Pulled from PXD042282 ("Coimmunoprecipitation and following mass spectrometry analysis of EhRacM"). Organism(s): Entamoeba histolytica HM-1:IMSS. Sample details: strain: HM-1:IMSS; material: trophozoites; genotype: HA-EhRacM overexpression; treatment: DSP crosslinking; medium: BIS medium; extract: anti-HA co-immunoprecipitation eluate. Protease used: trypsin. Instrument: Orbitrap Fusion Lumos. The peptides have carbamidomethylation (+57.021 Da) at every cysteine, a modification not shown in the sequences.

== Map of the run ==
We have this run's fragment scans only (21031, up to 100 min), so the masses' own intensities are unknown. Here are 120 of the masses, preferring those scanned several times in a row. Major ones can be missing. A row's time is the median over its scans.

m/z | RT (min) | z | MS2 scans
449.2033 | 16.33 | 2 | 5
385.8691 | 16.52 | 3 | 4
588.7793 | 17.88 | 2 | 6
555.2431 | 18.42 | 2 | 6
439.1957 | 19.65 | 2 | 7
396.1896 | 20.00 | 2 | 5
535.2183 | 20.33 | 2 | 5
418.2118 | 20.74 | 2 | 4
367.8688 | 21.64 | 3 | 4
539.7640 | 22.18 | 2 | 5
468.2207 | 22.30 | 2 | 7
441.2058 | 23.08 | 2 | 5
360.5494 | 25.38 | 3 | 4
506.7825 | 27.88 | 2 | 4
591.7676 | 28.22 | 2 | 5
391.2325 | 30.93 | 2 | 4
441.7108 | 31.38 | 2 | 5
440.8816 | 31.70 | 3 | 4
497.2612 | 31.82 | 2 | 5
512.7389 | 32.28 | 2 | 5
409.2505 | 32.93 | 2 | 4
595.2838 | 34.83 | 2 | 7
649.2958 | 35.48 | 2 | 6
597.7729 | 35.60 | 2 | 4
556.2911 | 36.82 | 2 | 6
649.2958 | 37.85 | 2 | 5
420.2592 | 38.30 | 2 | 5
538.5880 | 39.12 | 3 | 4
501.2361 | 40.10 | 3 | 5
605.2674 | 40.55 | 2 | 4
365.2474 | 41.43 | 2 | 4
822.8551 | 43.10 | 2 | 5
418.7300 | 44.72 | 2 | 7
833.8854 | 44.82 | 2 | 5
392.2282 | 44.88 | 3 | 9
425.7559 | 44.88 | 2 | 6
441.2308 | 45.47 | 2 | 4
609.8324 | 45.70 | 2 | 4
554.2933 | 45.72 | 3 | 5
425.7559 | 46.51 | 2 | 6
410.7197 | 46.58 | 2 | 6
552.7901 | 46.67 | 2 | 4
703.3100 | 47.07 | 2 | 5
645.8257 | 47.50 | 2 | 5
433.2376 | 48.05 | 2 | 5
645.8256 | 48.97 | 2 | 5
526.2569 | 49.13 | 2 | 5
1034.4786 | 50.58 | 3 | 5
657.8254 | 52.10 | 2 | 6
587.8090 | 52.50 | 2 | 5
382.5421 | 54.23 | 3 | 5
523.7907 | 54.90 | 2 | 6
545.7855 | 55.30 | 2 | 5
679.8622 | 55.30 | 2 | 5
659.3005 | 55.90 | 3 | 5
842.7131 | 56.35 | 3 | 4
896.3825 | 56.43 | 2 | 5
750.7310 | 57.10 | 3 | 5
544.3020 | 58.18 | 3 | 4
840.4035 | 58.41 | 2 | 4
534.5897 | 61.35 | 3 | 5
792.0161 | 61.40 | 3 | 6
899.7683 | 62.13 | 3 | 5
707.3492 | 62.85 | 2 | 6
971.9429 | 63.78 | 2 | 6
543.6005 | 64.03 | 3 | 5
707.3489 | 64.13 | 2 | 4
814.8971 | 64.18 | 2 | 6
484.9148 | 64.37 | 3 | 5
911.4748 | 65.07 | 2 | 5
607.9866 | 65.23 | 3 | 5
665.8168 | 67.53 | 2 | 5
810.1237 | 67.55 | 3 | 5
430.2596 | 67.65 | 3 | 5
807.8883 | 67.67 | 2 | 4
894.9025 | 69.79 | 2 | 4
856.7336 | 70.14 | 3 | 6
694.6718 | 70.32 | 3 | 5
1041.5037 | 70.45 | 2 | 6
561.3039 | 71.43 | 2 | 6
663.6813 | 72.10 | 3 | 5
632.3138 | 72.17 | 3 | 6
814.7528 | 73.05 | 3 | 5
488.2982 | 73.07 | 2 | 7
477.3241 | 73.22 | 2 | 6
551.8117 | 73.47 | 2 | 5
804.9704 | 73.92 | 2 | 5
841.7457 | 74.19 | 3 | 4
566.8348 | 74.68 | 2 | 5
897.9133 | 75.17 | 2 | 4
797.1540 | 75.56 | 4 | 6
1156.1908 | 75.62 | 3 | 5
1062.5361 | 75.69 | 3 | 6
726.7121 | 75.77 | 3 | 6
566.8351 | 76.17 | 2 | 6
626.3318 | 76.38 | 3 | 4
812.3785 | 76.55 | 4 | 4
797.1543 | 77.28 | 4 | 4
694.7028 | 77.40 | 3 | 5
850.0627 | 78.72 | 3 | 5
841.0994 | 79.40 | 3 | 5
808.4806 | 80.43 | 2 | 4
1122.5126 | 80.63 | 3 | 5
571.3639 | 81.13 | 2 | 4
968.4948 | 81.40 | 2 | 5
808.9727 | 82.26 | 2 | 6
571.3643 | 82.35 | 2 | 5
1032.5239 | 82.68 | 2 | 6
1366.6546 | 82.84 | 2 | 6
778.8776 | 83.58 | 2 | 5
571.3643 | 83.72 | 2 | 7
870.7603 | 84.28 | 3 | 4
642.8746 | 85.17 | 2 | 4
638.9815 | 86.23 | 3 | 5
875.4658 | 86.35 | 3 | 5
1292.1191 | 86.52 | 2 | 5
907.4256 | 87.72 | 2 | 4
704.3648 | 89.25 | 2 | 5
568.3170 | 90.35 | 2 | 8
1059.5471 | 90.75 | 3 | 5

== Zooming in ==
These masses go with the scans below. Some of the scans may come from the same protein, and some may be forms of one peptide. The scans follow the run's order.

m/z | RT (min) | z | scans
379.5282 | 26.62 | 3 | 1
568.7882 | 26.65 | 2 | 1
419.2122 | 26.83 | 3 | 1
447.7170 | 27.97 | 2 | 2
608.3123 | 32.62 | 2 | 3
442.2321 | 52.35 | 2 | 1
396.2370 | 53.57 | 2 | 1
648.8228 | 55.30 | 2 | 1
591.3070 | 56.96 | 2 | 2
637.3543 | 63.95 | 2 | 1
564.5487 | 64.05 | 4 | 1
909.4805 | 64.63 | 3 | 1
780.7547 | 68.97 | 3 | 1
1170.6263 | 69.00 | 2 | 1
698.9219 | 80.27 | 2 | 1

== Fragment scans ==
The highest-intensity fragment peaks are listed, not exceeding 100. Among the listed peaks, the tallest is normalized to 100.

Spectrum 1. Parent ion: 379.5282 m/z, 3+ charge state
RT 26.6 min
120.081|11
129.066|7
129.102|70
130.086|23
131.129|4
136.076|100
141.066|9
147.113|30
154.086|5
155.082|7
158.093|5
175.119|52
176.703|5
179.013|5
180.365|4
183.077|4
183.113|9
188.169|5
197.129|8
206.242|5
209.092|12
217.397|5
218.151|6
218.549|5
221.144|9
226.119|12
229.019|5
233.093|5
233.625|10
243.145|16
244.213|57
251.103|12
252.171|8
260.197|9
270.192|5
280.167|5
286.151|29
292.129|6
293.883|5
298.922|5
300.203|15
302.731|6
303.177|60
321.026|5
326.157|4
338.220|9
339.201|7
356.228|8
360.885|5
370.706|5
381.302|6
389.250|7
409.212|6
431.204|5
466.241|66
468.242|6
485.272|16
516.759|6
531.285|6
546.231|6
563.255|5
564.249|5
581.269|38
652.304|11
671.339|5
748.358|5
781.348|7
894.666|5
Shortlist:
1. NKLEADYQR - 0.99
Source protein: Vacuolar ATP synthase subunit E, putative (EHI_182550, C4LV36)
Peaks accounted for: 136.076 (imm Y), 158.093 (y1-NH3+), 175.119 (y1+), 226.119 (b2-NH3+), 233.625 (y3++), 243.145 (b2+), 286.151 (y2-NH3+), 292.129 (internal YQ), 303.177 (y2+), 338.220 (b3-H2O+), 339.201 (b3-NH3+), 356.228 (b3+), 466.241 (y3+), 468.242 (b4-NH3+), 485.272 (b4+), 563.255 (y4-H2O+), 581.269 (y4+), 652.304 (y5+), 671.339 (b6+), 781.348 (y6+)

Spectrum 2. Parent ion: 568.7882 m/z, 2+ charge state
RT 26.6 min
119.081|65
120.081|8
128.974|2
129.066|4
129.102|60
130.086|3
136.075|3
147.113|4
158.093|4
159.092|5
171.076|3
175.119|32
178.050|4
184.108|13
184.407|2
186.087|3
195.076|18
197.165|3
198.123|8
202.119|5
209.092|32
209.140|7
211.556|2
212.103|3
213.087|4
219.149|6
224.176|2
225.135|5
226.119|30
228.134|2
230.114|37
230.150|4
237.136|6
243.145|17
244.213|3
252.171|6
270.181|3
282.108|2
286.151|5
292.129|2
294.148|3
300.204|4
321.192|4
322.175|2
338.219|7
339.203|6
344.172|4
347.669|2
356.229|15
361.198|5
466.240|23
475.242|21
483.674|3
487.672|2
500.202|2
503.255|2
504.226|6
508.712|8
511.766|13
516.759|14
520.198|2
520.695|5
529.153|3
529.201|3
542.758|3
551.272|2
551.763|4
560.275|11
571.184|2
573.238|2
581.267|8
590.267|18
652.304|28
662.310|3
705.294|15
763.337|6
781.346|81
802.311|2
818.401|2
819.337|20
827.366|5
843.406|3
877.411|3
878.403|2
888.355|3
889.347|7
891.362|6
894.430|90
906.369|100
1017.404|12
The same neutral mass as scan 1, at another charge and at about the same time. The peaks in common include scan 1's b2+, b3+, y1+, y3+, y4+, y5+ and y6+.
Shortlist:
1. NKLEADYQR - 0.99
Source protein: Vacuolar ATP synthase subunit E, putative (EHI_182550, C4LV36)
Peaks accounted for: 136.075 (imm Y), 158.093 (y1-NH3+), 175.119 (y1+), 225.135 (b2-H2O+), 226.119 (b2-NH3+), 243.145 (b2+), 286.151 (y2-NH3+), 338.219 (b3-H2O+), 339.203 (b3-NH3+), 356.229 (b3+), 466.240 (y3+), 503.255 (y8-NH3++), 511.766 (y8++), 560.275 (parent-NH3++), 581.267 (y4+), 652.304 (y5+), 763.337 (y6-H2O+), 781.346 (y6+), 877.411 (y7-NH3+), 894.430 (y7+)
Apparently also in the isolation window: TQSNDDNWR, charge 2, m/z 568.24; its peaks: 230.114 (b2+), 361.198 (y2+), 475.242 (y3+), 590.267 (y4+), 705.294 (y5+), 819.337 (y6+), 906.369 (y7+)

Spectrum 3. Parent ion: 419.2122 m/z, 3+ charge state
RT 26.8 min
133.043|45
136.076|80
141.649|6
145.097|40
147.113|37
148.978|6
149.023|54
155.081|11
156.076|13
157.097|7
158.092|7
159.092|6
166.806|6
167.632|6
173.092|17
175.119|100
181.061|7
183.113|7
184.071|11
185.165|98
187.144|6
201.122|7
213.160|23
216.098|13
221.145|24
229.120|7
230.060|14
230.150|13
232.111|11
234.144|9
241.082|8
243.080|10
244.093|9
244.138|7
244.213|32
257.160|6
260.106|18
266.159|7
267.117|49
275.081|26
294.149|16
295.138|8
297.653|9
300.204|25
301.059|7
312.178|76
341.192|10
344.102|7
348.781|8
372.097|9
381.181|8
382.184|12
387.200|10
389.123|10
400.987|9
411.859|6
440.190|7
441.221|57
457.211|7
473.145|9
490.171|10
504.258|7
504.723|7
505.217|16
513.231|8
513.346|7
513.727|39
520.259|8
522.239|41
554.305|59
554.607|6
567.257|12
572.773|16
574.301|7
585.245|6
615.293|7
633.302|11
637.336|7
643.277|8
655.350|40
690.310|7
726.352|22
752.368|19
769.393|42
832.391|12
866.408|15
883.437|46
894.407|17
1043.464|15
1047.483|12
Shortlist:
1. IVCNNTLEHR - 0.99
Source protein: Vacuolar ATP synthase subunit E, putative (EHI_182550, C4LV36)
Peaks accounted for: 133.043 (imm C(cam)), 158.092 (y1-NH3+), 175.119 (y1+), 185.165 (a2+), 213.160 (b2+), 216.098 (internal NT), 232.111 (internal VC-CO), 260.106 (internal VC), 275.081 (internal CN), 312.178 (y2+), 389.123 (internal CNN), 441.221 (y3+), 490.171 (internal CNNT), 513.231 (y8-H2O++), 513.727 (y8-NH3++), 522.239 (y8++), 554.305 (y4+), 637.336 (y5-H2O+), 655.350 (y5+), 752.368 (y6-NH3+), 769.393 (y6+), 866.408 (y7-NH3+), 883.437 (y7+), 1043.464 (y8+)

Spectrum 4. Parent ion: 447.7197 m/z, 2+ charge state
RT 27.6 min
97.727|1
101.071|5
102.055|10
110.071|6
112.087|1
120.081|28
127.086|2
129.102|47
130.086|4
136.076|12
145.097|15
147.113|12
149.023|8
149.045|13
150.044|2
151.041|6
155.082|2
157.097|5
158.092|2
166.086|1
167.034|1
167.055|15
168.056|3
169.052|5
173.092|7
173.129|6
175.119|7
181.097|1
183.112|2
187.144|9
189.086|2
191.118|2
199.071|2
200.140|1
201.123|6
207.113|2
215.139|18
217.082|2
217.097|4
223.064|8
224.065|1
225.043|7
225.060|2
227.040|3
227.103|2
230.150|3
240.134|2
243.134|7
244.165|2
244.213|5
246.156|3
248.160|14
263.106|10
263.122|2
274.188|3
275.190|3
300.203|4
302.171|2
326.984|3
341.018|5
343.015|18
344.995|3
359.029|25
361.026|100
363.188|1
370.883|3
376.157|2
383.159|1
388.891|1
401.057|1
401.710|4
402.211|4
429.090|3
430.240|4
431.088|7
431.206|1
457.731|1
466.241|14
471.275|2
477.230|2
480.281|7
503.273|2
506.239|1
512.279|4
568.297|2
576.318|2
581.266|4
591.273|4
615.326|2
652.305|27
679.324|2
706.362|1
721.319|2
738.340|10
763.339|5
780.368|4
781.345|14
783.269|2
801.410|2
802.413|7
Against scan 2, this peptide measures about 242.14 Da lighter. Recurring here: that scan's y1+, y3+, y4+, y5+ and y6+.
Shortlist:
1. LEADYQR - 0.95
Source protein: Vacuolar ATP synthase subunit E, putative (EHI_182550, C4LV36)
Peaks accounted for: 101.071 (imm Q), 102.055 (imm E), 112.087 (imm R-NH3), 136.076 (imm Y), 158.092 (y1-NH3+), 175.119 (y1+), 215.139 (a2+), 243.134 (b2+), 466.241 (y3+), 581.266 (y4+), 652.305 (y5+), 763.339 (y6-H2O+), 781.345 (y6+)

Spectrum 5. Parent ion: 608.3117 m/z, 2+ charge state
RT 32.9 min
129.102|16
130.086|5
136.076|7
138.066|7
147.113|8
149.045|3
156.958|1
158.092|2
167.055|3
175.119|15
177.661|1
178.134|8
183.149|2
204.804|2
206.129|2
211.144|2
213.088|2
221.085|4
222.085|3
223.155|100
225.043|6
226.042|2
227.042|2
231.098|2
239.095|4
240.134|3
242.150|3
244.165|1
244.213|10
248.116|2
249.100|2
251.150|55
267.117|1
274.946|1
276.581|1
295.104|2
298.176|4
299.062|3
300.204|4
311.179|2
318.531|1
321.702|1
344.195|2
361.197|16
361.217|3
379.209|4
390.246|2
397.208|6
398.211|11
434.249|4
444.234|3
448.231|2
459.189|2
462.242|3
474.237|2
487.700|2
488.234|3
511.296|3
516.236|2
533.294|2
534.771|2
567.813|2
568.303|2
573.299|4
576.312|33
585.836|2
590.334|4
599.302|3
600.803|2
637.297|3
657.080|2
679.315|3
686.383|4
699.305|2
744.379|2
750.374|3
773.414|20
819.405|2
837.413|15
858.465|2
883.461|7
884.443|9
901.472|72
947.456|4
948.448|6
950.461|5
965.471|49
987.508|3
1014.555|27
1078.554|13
Shortlist:
1. HIQSLM(ox)ESVR - 0.99
Source protein: Vacuolar ATP synthase subunit E, putative (EHI_182550, C4LV36)
Peaks accounted for: 158.092 (y1-NH3+), 175.119 (y1+), 223.155 (a2+), 242.150 (internal IQ), 251.150 (b2+), 344.195 (y3-NH3+), 361.197 (b3-H2O+), 361.217 (y3+), 379.209 (b3+), 448.231 (b4-H2O+), 474.237 (y8-H2O++), 573.299 (y5-CH4SO+), 576.312 (parent-CH4SO++), 599.302 (parent-H2O++), 637.297 (y5+), 686.383 (y6-CH4SO+), 750.374 (y6+), 773.414 (y7-CH4SO+), 819.405 (y7-H2O+), 837.413 (y7+), 901.472 (y8-CH4SO+), 947.456 (y8-H2O+), 948.448 (y8-NH3+), 965.471 (y8+), 1014.555 (y9-CH4SO+), 1078.554 (y9+)

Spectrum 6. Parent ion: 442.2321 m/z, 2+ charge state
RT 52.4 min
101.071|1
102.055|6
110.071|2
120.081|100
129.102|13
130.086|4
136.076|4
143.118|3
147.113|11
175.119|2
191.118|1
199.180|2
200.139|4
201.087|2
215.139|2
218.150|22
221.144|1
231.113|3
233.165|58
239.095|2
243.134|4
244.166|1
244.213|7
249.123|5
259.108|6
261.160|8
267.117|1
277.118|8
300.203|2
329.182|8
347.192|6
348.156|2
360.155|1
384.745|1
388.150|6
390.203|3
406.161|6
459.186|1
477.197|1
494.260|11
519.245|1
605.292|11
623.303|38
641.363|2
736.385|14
Shortlist:
1. FIEFEAK - 0.99
Source protein: Vacuolar ATP synthase subunit E, putative (EHI_182550, C4LV36)
Peaks accounted for: 102.055 (imm E), 120.081 (imm F), 129.102 (y1-H2O+), 130.086 (y1-NH3+), 147.113 (y1+), 200.139 (y2-H2O+), 201.087 (internal EA), 215.139 (internal IE-CO), 218.150 (y2+), 233.165 (a2+), 243.134 (internal IE), 249.123 (internal EF-CO), 259.108 (internal EF-H2O), 261.160 (b2+), 277.118 (internal EF), 329.182 (y3-H2O+), 347.192 (y3+), 348.156 (internal FEA), 388.150 (internal EFE-H2O), 390.203 (b3+), 406.161 (internal EFE), 477.197 (internal EFEA), 494.260 (y4+), 519.245 (internal IEFE), 605.292 (y5-H2O+), 623.303 (y5+), 736.385 (y6+)

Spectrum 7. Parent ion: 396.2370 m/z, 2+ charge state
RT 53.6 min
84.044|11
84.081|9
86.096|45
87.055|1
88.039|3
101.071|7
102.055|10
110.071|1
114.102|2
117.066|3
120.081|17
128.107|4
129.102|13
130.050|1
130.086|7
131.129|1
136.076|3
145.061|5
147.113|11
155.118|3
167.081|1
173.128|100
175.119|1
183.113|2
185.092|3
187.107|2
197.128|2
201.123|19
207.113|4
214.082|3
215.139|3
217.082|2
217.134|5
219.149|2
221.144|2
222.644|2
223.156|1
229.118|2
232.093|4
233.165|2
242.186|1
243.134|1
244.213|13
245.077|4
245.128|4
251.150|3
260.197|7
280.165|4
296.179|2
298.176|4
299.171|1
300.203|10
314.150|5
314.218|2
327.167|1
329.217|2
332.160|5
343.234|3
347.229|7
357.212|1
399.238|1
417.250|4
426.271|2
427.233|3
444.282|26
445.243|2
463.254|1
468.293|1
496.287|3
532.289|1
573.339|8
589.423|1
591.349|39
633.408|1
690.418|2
Shortlist:
1. TVFPSLK - 0.99
Source protein: Vacuolar ATP synthase subunit E, putative (EHI_182550, C4LV36)
Peaks accounted for: 84.081 (imm K-NH3), 86.096 (imm L/I), 120.081 (imm F), 129.102 (y1-H2O+), 130.086 (y1-NH3+), 147.113 (y1+), 167.081 (internal PS-H2O), 173.128 (a2+), 183.113 (b2-H2O+), 185.092 (internal PS), 201.123 (b2+), 217.134 (internal FP-CO), 222.644 (y4++), 242.186 (y2-H2O+), 245.128 (internal FP), 260.197 (y2+), 280.165 (internal PSL-H2O), 296.179 (y5++), 298.176 (internal PSL), 314.150 (internal FPS-H2O), 329.217 (y3-H2O+), 332.160 (internal FPS), 347.229 (y3+), 417.250 (a4+), 426.271 (y4-H2O+), 427.233 (b4-H2O+), 444.282 (y4+), 445.243 (b4+), 573.339 (y5-H2O+), 591.349 (y5+), 690.418 (y6+)

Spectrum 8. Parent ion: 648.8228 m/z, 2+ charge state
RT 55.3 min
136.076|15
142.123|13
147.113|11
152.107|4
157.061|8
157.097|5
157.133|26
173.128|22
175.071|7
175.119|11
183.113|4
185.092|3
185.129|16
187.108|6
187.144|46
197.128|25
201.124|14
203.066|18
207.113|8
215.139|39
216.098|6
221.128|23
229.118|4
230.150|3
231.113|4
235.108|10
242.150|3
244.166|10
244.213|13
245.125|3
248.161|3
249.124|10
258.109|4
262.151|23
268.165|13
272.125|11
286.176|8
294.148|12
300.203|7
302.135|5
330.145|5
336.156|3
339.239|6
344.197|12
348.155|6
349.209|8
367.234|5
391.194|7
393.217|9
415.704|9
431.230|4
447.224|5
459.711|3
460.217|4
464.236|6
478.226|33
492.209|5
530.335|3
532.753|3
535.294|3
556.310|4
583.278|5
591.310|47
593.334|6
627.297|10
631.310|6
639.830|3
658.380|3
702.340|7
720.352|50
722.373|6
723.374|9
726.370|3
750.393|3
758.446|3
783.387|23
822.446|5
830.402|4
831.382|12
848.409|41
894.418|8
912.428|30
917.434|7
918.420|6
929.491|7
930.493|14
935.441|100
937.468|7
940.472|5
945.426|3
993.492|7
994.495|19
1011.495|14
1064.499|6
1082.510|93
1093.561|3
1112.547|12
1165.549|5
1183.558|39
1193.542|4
Shortlist:
1. ITFSQELSESR - 0.99
Source protein: Vacuolar ATP synthase subunit E, putative (EHI_182550, C4LV36)
Peaks accounted for: 173.128 (internal LS-CO), 175.119 (y1+), 183.113 (internal LS-H2O), 187.144 (a2+), 197.128 (b2-H2O+), 201.124 (internal LS), 207.113 (internal FS-CO), 215.139 (b2+), 216.098 (internal SQ), 221.128 (internal TF-CO), 231.113 (internal TF-H2O), 235.108 (internal FS), 245.125 (y2-NH3+), 249.124 (internal TF), 258.109 (internal QE), 262.151 (y2+), 336.156 (internal TFS), 344.197 (b3-H2O+), 391.194 (y3+), 415.704 (y7-H2O++), 431.230 (b4-H2O+), 459.711 (y8-NH3++), 460.217 (y4-H2O+), 478.226 (y4+), 492.209 (internal FSQE), 532.753 (y9-H2O++), 583.278 (y10-H2O++), 591.310 (y5+), 702.340 (y6-H2O+), 720.352 (y6+), 830.402 (y7-H2O+), 831.382 (y7-NH3+), 848.409 (y7+), 917.434 (y8-H2O+), 918.420 (y8-NH3+), 935.441 (y8+), 1064.499 (y9-H2O+), 1082.510 (y9+), 1165.549 (y10-H2O+), 1183.558 (y10+)
Apparently also in the isolation window: ALTVEGVYDTTK, charge 2, m/z 648.84; its peaks: 147.113 (y1+), 185.129 (b2+), 248.161 (y2+), 286.176 (b3+), 349.209 (y3+), 464.236 (y4+), 627.297 (y5+), 726.370 (y6+), 783.387 (y7+), 912.428 (y8+), 1011.495 (y9+), 1112.547 (y10+)

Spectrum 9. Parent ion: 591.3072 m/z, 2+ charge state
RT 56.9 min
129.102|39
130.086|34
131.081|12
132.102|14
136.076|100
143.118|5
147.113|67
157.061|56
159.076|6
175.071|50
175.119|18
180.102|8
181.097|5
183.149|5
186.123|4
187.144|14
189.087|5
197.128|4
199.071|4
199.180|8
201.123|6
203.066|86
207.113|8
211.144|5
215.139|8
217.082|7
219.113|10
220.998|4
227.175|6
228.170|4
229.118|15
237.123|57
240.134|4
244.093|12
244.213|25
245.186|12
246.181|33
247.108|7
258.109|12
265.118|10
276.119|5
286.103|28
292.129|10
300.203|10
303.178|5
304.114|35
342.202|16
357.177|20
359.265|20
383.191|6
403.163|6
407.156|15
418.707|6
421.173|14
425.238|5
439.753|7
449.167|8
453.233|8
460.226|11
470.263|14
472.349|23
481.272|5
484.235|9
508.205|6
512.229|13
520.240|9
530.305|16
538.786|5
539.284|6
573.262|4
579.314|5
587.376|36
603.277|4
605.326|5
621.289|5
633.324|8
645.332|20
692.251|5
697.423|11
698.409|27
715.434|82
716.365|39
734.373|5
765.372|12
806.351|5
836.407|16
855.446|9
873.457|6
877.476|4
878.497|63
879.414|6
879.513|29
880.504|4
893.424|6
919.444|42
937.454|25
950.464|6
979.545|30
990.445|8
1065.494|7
Shortlist:
1. SDTYQDLLVK - 0.99
Source protein: Vacuolar ATP synthase subunit E, putative (EHI_182550, C4LV36)
Peaks accounted for: 129.102 (y1-H2O+), 130.086 (y1-NH3+), 136.076 (imm Y), 147.113 (y1+), 175.071 (a2+), 189.087 (internal DT-CO), 199.071 (internal DT-H2O), 199.180 (internal LL-CO), 201.123 (internal DL-CO), 203.066 (b2+), 217.082 (internal DT), 227.175 (internal LL), 228.170 (y2-H2O+), 229.118 (internal DL), 237.123 (internal TY-CO), 244.093 (internal QD), 246.181 (y2+), 247.108 (internal TY-H2O), 265.118 (internal TY), 276.119 (a3+), 286.103 (b3-H2O+), 292.129 (internal YQ), 304.114 (b3+), 342.202 (internal DLL), 357.177 (internal QDL), 359.265 (y3+), 407.156 (internal YQD), 439.753 (y7++), 449.167 (b4-H2O+), 470.263 (internal QDLL), 472.349 (y4+), 481.272 (y8-H2O++), 508.205 (internal DTYQ), 520.240 (internal YQDL), 538.786 (y9-H2O++), 539.284 (y9-H2O++ iso1), 587.376 (y5+), 692.251 (b6-H2O+), 697.423 (y6-H2O+), 698.409 (y6-NH3+), 715.434 (y6+), 878.497 (y7+), 979.545 (y8+)
Apparently also in the isolation window: QKEPLLDAYADNIQR, charge 3, m/z 591.98; its peaks: 175.119 (y1+), 303.178 (y2+), 530.305 (y4+), 645.332 (y5+), 716.365 (y6+), 950.464 (y8+), 1065.494 (y9+)

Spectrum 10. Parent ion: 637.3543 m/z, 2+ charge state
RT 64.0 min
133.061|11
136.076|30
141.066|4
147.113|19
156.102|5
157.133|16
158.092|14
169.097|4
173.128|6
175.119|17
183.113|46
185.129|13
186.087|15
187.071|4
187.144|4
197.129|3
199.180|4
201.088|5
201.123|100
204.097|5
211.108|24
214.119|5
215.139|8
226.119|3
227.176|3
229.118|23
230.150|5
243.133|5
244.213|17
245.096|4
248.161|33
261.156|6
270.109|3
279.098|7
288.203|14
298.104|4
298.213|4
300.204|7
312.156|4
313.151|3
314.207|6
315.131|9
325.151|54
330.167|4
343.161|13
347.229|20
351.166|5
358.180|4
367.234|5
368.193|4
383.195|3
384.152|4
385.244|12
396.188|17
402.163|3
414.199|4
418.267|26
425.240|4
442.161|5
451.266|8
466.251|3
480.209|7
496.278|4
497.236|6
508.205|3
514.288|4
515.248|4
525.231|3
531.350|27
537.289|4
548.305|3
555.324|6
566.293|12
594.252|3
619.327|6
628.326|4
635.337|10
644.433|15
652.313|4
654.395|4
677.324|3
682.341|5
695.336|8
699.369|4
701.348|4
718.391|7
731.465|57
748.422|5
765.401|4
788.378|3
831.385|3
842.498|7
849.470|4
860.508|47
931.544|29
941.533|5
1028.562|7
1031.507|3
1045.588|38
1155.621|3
Shortlist:
1. EVNAESILAVTK - 0.99
Source protein: 60S acidic riboomal protein P1, putative (EHI_042920, C4M660)
Peaks accounted for: 147.113 (y1+), 157.133 (internal LA-CO), 158.092 (internal NA-CO), 185.129 (internal LA), 186.087 (internal NA), 199.180 (internal IL-CO), 201.088 (internal AE), 201.123 (a2+), 211.108 (b2-H2O+), 214.119 (internal VN), 227.176 (internal IL), 229.118 (b2+), 230.150 (y2-H2O+), 248.161 (y2+), 298.213 (internal ILA), 312.156 (internal ESI-H2O), 314.207 (y6-NH3++), 315.131 (internal NAE), 325.151 (b3-H2O+), 330.167 (internal ESI), 343.161 (b3+), 347.229 (y3+), 385.244 (internal SILA), 396.188 (b4-H2O+), 402.163 (internal NAES), 414.199 (b4+), 418.267 (y4+), 514.288 (y10-H2O++), 525.231 (b5-H2O+), 531.350 (y5+), 644.433 (y6+), 731.465 (y7+), 842.498 (y8-H2O+), 860.508 (y8+), 931.544 (y9+), 1028.562 (y10-NH3+), 1045.588 (y10+)
Apparently also in the isolation window: SKENELSFETLSSSLNK, charge 3, m/z 638.32; its peaks: 261.156 (y2+), 548.305 (y5+), 635.337 (y6+), 701.348 (b6+), 748.422 (y7+), 788.378 (b7+), 849.470 (y8+)

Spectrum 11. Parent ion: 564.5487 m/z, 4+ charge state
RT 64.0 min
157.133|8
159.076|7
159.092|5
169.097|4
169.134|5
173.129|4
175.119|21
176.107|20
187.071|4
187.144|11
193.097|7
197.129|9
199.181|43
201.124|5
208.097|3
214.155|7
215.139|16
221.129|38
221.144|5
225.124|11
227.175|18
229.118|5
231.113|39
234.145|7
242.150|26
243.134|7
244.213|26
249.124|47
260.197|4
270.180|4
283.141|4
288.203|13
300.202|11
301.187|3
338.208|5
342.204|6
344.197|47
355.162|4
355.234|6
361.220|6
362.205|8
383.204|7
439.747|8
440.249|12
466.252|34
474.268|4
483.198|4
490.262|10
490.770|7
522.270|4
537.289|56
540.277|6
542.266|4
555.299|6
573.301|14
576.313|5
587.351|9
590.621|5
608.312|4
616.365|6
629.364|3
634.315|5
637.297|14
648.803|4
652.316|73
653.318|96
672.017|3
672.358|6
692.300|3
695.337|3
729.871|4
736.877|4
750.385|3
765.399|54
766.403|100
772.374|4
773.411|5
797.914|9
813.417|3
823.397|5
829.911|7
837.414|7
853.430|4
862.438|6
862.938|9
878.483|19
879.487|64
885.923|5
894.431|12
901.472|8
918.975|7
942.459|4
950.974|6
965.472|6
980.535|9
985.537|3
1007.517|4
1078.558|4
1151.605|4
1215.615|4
Against scan 5, this peptide measures about 1039.56 Da heavier. The peaks in common include scan 5's y1+, y3+, y5+, y6+, y7+, y8+ and y9+.
Shortlist:
1. LQLLEAEDKHIQSLM(ox)ESVR - 0.99
Source protein: Vacuolar ATP synthase subunit E, putative (EHI_182550, C4LV36)
Peaks accounted for: 175.119 (y1+), 214.155 (a2+), 225.124 (b2-NH3+), 242.150 (b2+), 338.208 (b3-NH3+), 344.197 (y3-NH3+), 355.234 (b3+), 361.220 (y3+), 490.262 (y4+), 573.301 (y5-CH4SO+), 576.313 (y10-CH4SO++), 608.312 (y10++), 634.315 (y16+++), 637.297 (y5+), 672.017 (y17+++), 672.358 (y11++), 729.871 (y12++), 750.385 (y6+), 773.411 (y7-CH4SO+), 797.914 (y14-CH4SO++), 829.911 (y14++), 837.414 (y7+), 862.438 (y15-CH4SO++), 862.938 (y15-CH4SO++ iso1), 885.923 (y15-NH3++), 894.431 (y15++), 901.472 (y8-CH4SO+), 918.975 (y16-CH4SO++), 942.459 (y16-NH3++), 950.974 (y16++), 965.472 (y8+), 1007.517 (y17++), 1078.558 (y9+), 1215.615 (y10+)

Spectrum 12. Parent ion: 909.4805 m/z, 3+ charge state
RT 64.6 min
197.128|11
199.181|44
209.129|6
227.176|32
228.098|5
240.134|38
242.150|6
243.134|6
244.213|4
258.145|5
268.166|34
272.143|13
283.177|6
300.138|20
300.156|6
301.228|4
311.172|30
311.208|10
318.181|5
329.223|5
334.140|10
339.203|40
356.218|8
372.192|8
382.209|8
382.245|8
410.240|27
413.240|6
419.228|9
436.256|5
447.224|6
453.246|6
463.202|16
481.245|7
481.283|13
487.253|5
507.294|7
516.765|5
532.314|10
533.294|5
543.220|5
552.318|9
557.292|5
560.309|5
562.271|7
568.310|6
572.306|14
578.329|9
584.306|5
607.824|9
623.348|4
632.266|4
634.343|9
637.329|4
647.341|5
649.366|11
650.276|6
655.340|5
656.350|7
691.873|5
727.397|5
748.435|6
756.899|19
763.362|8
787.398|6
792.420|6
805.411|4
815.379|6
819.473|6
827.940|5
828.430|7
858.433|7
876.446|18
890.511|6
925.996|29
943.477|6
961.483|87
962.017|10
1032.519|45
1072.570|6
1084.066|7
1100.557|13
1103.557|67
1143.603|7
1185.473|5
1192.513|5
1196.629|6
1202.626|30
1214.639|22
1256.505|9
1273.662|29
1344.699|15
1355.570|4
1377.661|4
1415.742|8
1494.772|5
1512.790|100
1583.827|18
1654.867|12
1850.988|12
Shortlist:
1. LLEGFSSAAPVAAPAAAVAAPTETKEEK - 0.99
Source protein: 60S acidic riboomal protein P1, putative (EHI_042920, C4M660)
Peaks accounted for: 197.128 (internal PV), 199.181 (a2+), 227.176 (b2+), 240.134 (internal AAP), 242.150 (internal VAA), 243.134 (internal LE), 258.145 (y2-H2O+), 268.166 (internal APV), 300.156 (internal LEG), 311.172 (internal AAPA), 334.140 (internal EGF), 339.203 (internal AAPV), 356.218 (b3+), 410.240 (internal PAAAV), 413.240 (b4+), 436.256 (internal PVAAP), 447.224 (internal LEGF), 481.245 (y8++), 507.294 (internal PVAAPA), 516.765 (y9++), 532.314 (a5+), 533.294 (y4+), 557.292 (internal PTETK), 560.309 (b5+), 634.343 (y5+), 637.329 (y12++), 647.341 (b6+), 756.899 (y15++), 787.398 (b8-H2O+), 792.420 (y16++), 805.411 (b8+), 827.940 (y17++), 858.433 (b9-H2O+), 876.446 (b9+), 925.996 (y19++), 943.477 (y8-H2O+), 961.483 (y8+), 1032.519 (y9+), 1072.570 (b11+), 1084.066 (y23++), 1103.557 (y10+), 1143.603 (b12+), 1196.629 (b13-H2O+), 1202.626 (y11+), 1214.639 (b13+), 1273.662 (y12+), 1344.699 (y13+), 1415.742 (y14+), 1494.772 (y15-H2O+), 1512.790 (y15+), 1583.827 (y16+), 1654.867 (y17+), 1850.988 (y19+)

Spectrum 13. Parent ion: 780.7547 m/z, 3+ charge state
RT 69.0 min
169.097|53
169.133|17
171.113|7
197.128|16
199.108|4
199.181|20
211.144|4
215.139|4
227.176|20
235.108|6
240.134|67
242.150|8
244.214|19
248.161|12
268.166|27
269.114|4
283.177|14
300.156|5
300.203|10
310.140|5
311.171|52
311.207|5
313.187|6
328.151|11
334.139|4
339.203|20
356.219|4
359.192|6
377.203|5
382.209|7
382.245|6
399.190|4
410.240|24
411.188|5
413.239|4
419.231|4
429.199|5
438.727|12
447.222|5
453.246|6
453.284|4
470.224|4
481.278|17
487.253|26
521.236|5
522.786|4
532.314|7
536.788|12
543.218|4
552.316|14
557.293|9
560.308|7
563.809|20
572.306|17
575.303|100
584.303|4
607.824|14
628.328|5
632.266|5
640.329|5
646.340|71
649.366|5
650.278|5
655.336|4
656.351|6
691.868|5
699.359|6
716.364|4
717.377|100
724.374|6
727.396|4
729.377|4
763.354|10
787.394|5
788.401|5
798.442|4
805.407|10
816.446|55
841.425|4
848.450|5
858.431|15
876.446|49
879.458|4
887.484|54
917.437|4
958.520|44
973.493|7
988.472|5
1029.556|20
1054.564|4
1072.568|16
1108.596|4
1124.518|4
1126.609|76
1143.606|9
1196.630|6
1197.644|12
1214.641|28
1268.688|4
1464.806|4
Relative to scan 12, this peptide measures about 386.18 Da lighter. Shared peaks include that scan's b3+, b4+, b5+, b8+, b9+, b11+, b12+ and b13+. Shifted by that mass: scan 12's y5+ to 248.161 (y2+ here), y8+ to 575.303 (y5+ here), y9+ to 646.340 (y6+ here), y10+ to 717.377 (y7+ here), y11+ to 816.446 (y8+ here).
Shortlist:
1. LLEGFSSAAPVAAPAAAVAAPTETK - 0.99
Source protein: 60S acidic riboomal protein P1, putative (EHI_042920, C4M660)
Peaks accounted for: 169.097 (internal AP), 169.133 (internal PV-CO), 171.113 (internal VA), 197.128 (internal PV), 199.108 (internal PT), 199.181 (a2+), 227.176 (b2+), 235.108 (internal FS), 240.134 (internal AAP), 242.150 (internal VAA), 248.161 (y2+), 268.166 (internal APV), 300.156 (internal LEG), 310.140 (internal PTE-H2O), 311.171 (internal AAPA), 313.187 (internal AAAV), 328.151 (internal PTE), 334.139 (internal EGF), 339.203 (internal AAPV), 356.219 (b3+), 359.192 (y7++), 377.203 (y3+), 399.190 (internal APTE), 410.240 (internal PAAAV), 413.239 (b4+), 429.199 (internal PTET), 447.222 (internal LEGF), 481.278 (internal PAAAVA), 532.314 (a5+), 557.293 (y5-H2O+), 560.308 (b5+), 563.809 (y12++), 575.303 (y5+), 628.328 (y6-H2O+), 646.340 (y6+), 716.364 (b7-H2O+), 717.377 (y7+), 787.394 (b8-H2O+), 798.442 (y8-H2O+), 805.407 (b8+), 816.446 (y8+), 848.450 (a9+), 858.431 (b9-H2O+), 876.446 (b9+), 887.484 (y9+), 958.520 (y10+), 973.493 (b10+), 1029.556 (y11+), 1054.564 (b11-H2O+), 1072.568 (b11+), 1108.596 (y12-H2O+), 1126.609 (y12+), 1143.606 (b12+), 1196.630 (b13-H2O+), 1197.644 (y13+), 1214.641 (b13+), 1268.688 (y14+), 1464.806 (y16+)

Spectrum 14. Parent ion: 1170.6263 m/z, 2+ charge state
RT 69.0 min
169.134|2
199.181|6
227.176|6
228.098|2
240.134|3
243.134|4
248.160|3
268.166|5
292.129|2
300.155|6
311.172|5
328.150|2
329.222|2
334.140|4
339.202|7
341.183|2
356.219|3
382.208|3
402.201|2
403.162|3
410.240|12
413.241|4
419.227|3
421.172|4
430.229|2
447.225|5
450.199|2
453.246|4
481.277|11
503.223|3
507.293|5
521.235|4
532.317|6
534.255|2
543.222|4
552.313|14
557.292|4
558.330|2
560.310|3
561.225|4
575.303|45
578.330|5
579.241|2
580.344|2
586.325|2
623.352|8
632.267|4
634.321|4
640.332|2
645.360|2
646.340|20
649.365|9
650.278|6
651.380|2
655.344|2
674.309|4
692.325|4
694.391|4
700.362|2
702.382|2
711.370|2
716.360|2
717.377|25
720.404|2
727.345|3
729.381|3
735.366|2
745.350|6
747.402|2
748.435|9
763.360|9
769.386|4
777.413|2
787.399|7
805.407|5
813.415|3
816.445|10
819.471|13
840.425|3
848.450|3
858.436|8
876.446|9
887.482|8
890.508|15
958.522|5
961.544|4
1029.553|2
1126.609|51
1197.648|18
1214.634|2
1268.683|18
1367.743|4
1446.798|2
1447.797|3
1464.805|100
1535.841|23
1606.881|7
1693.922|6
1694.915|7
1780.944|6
Same neutral mass as scan 13, at another charge and at about the same time. Shared peaks include that scan's y8+, y9+, y10+, y11+, y12+, y13+, y14+ and y16+.
Shortlist:
1. LLEGFSSAAPVAAPAAAVAAPTETK - 0.99
Source protein: 60S acidic riboomal protein P1, putative (EHI_042920, C4M660)
Peaks accounted for: 199.181 (a2+), 227.176 (b2+), 240.134 (internal AAP), 243.134 (internal LE), 248.160 (y2+), 268.166 (internal APV), 292.129 (internal GFS), 300.155 (internal LEG), 311.172 (internal AAPA), 328.150 (internal PTE), 334.140 (internal EGF), 339.202 (internal AAPV), 341.183 (internal AAPT), 356.219 (b3+), 410.240 (internal PAAAV), 413.241 (b4+), 421.172 (internal EGFS), 447.225 (internal LEGF), 481.277 (internal PAAAVA), 507.293 (internal PVAAPA), 532.317 (a5+), 557.292 (y5-H2O+), 560.310 (b5+), 575.303 (y5+), 646.340 (y6+), 716.360 (b7-H2O+), 717.377 (y7+), 777.413 (a8+), 787.399 (b8-H2O+), 805.407 (b8+), 816.445 (y8+), 848.450 (a9+), 858.436 (b9-H2O+), 876.446 (b9+), 887.482 (y9+), 958.522 (y10+), 1029.553 (y11+), 1126.609 (y12+), 1197.648 (y13+), 1214.634 (b13+), 1268.683 (y14+), 1367.743 (y15+), 1446.798 (y16-H2O+), 1447.797 (y16-H2O+ iso1), 1464.805 (y16+), 1535.841 (y17+), 1606.881 (y18+), 1693.922 (y19+), 1694.915 (b19+), 1780.944 (y20+)

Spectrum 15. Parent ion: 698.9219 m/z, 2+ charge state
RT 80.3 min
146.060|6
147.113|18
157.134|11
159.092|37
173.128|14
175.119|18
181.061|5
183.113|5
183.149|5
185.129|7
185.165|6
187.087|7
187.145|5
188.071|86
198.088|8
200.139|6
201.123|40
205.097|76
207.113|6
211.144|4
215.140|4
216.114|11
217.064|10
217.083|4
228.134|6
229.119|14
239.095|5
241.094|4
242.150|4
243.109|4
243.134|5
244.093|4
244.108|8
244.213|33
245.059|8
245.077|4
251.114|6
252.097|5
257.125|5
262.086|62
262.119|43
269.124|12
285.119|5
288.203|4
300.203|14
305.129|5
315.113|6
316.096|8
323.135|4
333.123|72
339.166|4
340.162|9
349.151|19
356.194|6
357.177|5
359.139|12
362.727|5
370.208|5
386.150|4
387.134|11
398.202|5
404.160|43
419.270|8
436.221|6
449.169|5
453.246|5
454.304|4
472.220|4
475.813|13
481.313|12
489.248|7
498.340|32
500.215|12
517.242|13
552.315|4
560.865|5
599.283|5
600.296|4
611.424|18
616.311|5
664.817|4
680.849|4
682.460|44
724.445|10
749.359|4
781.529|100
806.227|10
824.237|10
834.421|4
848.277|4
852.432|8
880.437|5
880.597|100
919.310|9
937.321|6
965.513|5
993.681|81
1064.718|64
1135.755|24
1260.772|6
Shortlist:
1. M(ox)NAALVVALPLIR - 0.98
Source protein: Vacuolar ATP synthase subunit E, putative (EHI_182550, C4LV36)
Peaks accounted for: 157.134 (internal AL-CO), 175.119 (y1+), 183.149 (internal LP-CO), 185.129 (internal AL), 198.088 (b2-CH4SO+), 211.144 (internal LP), 245.059 (b2-NH3+), 257.125 (internal NAA), 262.086 (b2+), 269.124 (b3-CH4SO+), 288.203 (y2+), 305.129 (a3+), 315.113 (b3-H2O+), 316.096 (b3-NH3+), 333.123 (b3+), 340.162 (b4-CH4SO+), 370.208 (internal NAAL), 386.150 (b4-H2O+), 387.134 (b4-NH3+), 404.160 (b4+), 453.246 (b5-CH4SO+), 481.313 (y4-NH3+), 489.248 (a5+), 498.340 (y4+), 500.215 (b5-NH3+), 517.242 (b5+), 552.315 (b6-CH4SO+), 599.283 (b6-NH3+), 611.424 (y5+), 616.311 (b6+), 682.460 (y6+), 781.529 (y7+), 880.597 (y8+), 993.681 (y9+), 1064.718 (y10+), 1135.755 (y11+)

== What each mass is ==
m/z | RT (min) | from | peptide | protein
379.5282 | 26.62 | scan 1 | NKLEADYQR | Vacuolar ATP synthase subunit E, putative (C4LV36)
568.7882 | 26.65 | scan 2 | NKLEADYQR | Vacuolar ATP synthase subunit E, putative (C4LV36)
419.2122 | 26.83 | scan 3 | IVCNNTLEHR | Vacuolar ATP synthase subunit E, putative (C4LV36)
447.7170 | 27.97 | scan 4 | LEADYQR | Vacuolar ATP synthase subunit E, putative (C4LV36)
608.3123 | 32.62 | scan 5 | HIQSLM(ox)ESVR | Vacuolar ATP synthase subunit E, putative (C4LV36)
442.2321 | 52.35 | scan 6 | FIEFEAK | Vacuolar ATP synthase subunit E, putative (C4LV36)
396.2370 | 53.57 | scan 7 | TVFPSLK | Vacuolar ATP synthase subunit E, putative (C4LV36)
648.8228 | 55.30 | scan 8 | ITFSQELSESR | Vacuolar ATP synthase subunit E, putative (C4LV36)
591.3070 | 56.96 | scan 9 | SDTYQDLLVK | Vacuolar ATP synthase subunit E, putative (C4LV36)
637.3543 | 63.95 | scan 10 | EVNAESILAVTK | 60S acidic riboomal protein P1, putative (C4M660)
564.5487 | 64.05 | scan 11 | LQLLEAEDKHIQSLM(ox)ESVR | Vacuolar ATP synthase subunit E, putative (C4LV36)
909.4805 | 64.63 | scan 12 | LLEGFSSAAPVAAPAAAVAAPTETKEEK | 60S acidic riboomal protein P1, putative (C4M660)
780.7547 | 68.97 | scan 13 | LLEGFSSAAPVAAPAAAVAAPTETK | 60S acidic riboomal protein P1, putative (C4M660)
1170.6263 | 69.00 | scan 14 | LLEGFSSAAPVAAPAAAVAAPTETK | 60S acidic riboomal protein P1, putative (C4M660)
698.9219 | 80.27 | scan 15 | M(ox)NAALVVALPLIR | Vacuolar ATP synthase subunit E, putative (C4LV36)

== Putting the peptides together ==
- Scans 1, 2, 3, 4, 5, 6, 7, 8, 9, 11 and 15: 10 peptides of Vacuolar ATP synthase subunit E, putative (EHI_182550, C4LV36). These scans cover residues 16-22, 49-57, 68-97, 106-115, 182-204 and 206-212 of its 218 residues.
- Scans 10, 12, 13 and 14: 3 peptides of 60S acidic riboomal protein P1, putative (EHI_042920, C4M660). These scans cover residues 23-34 and 59-86 of its 106 residues.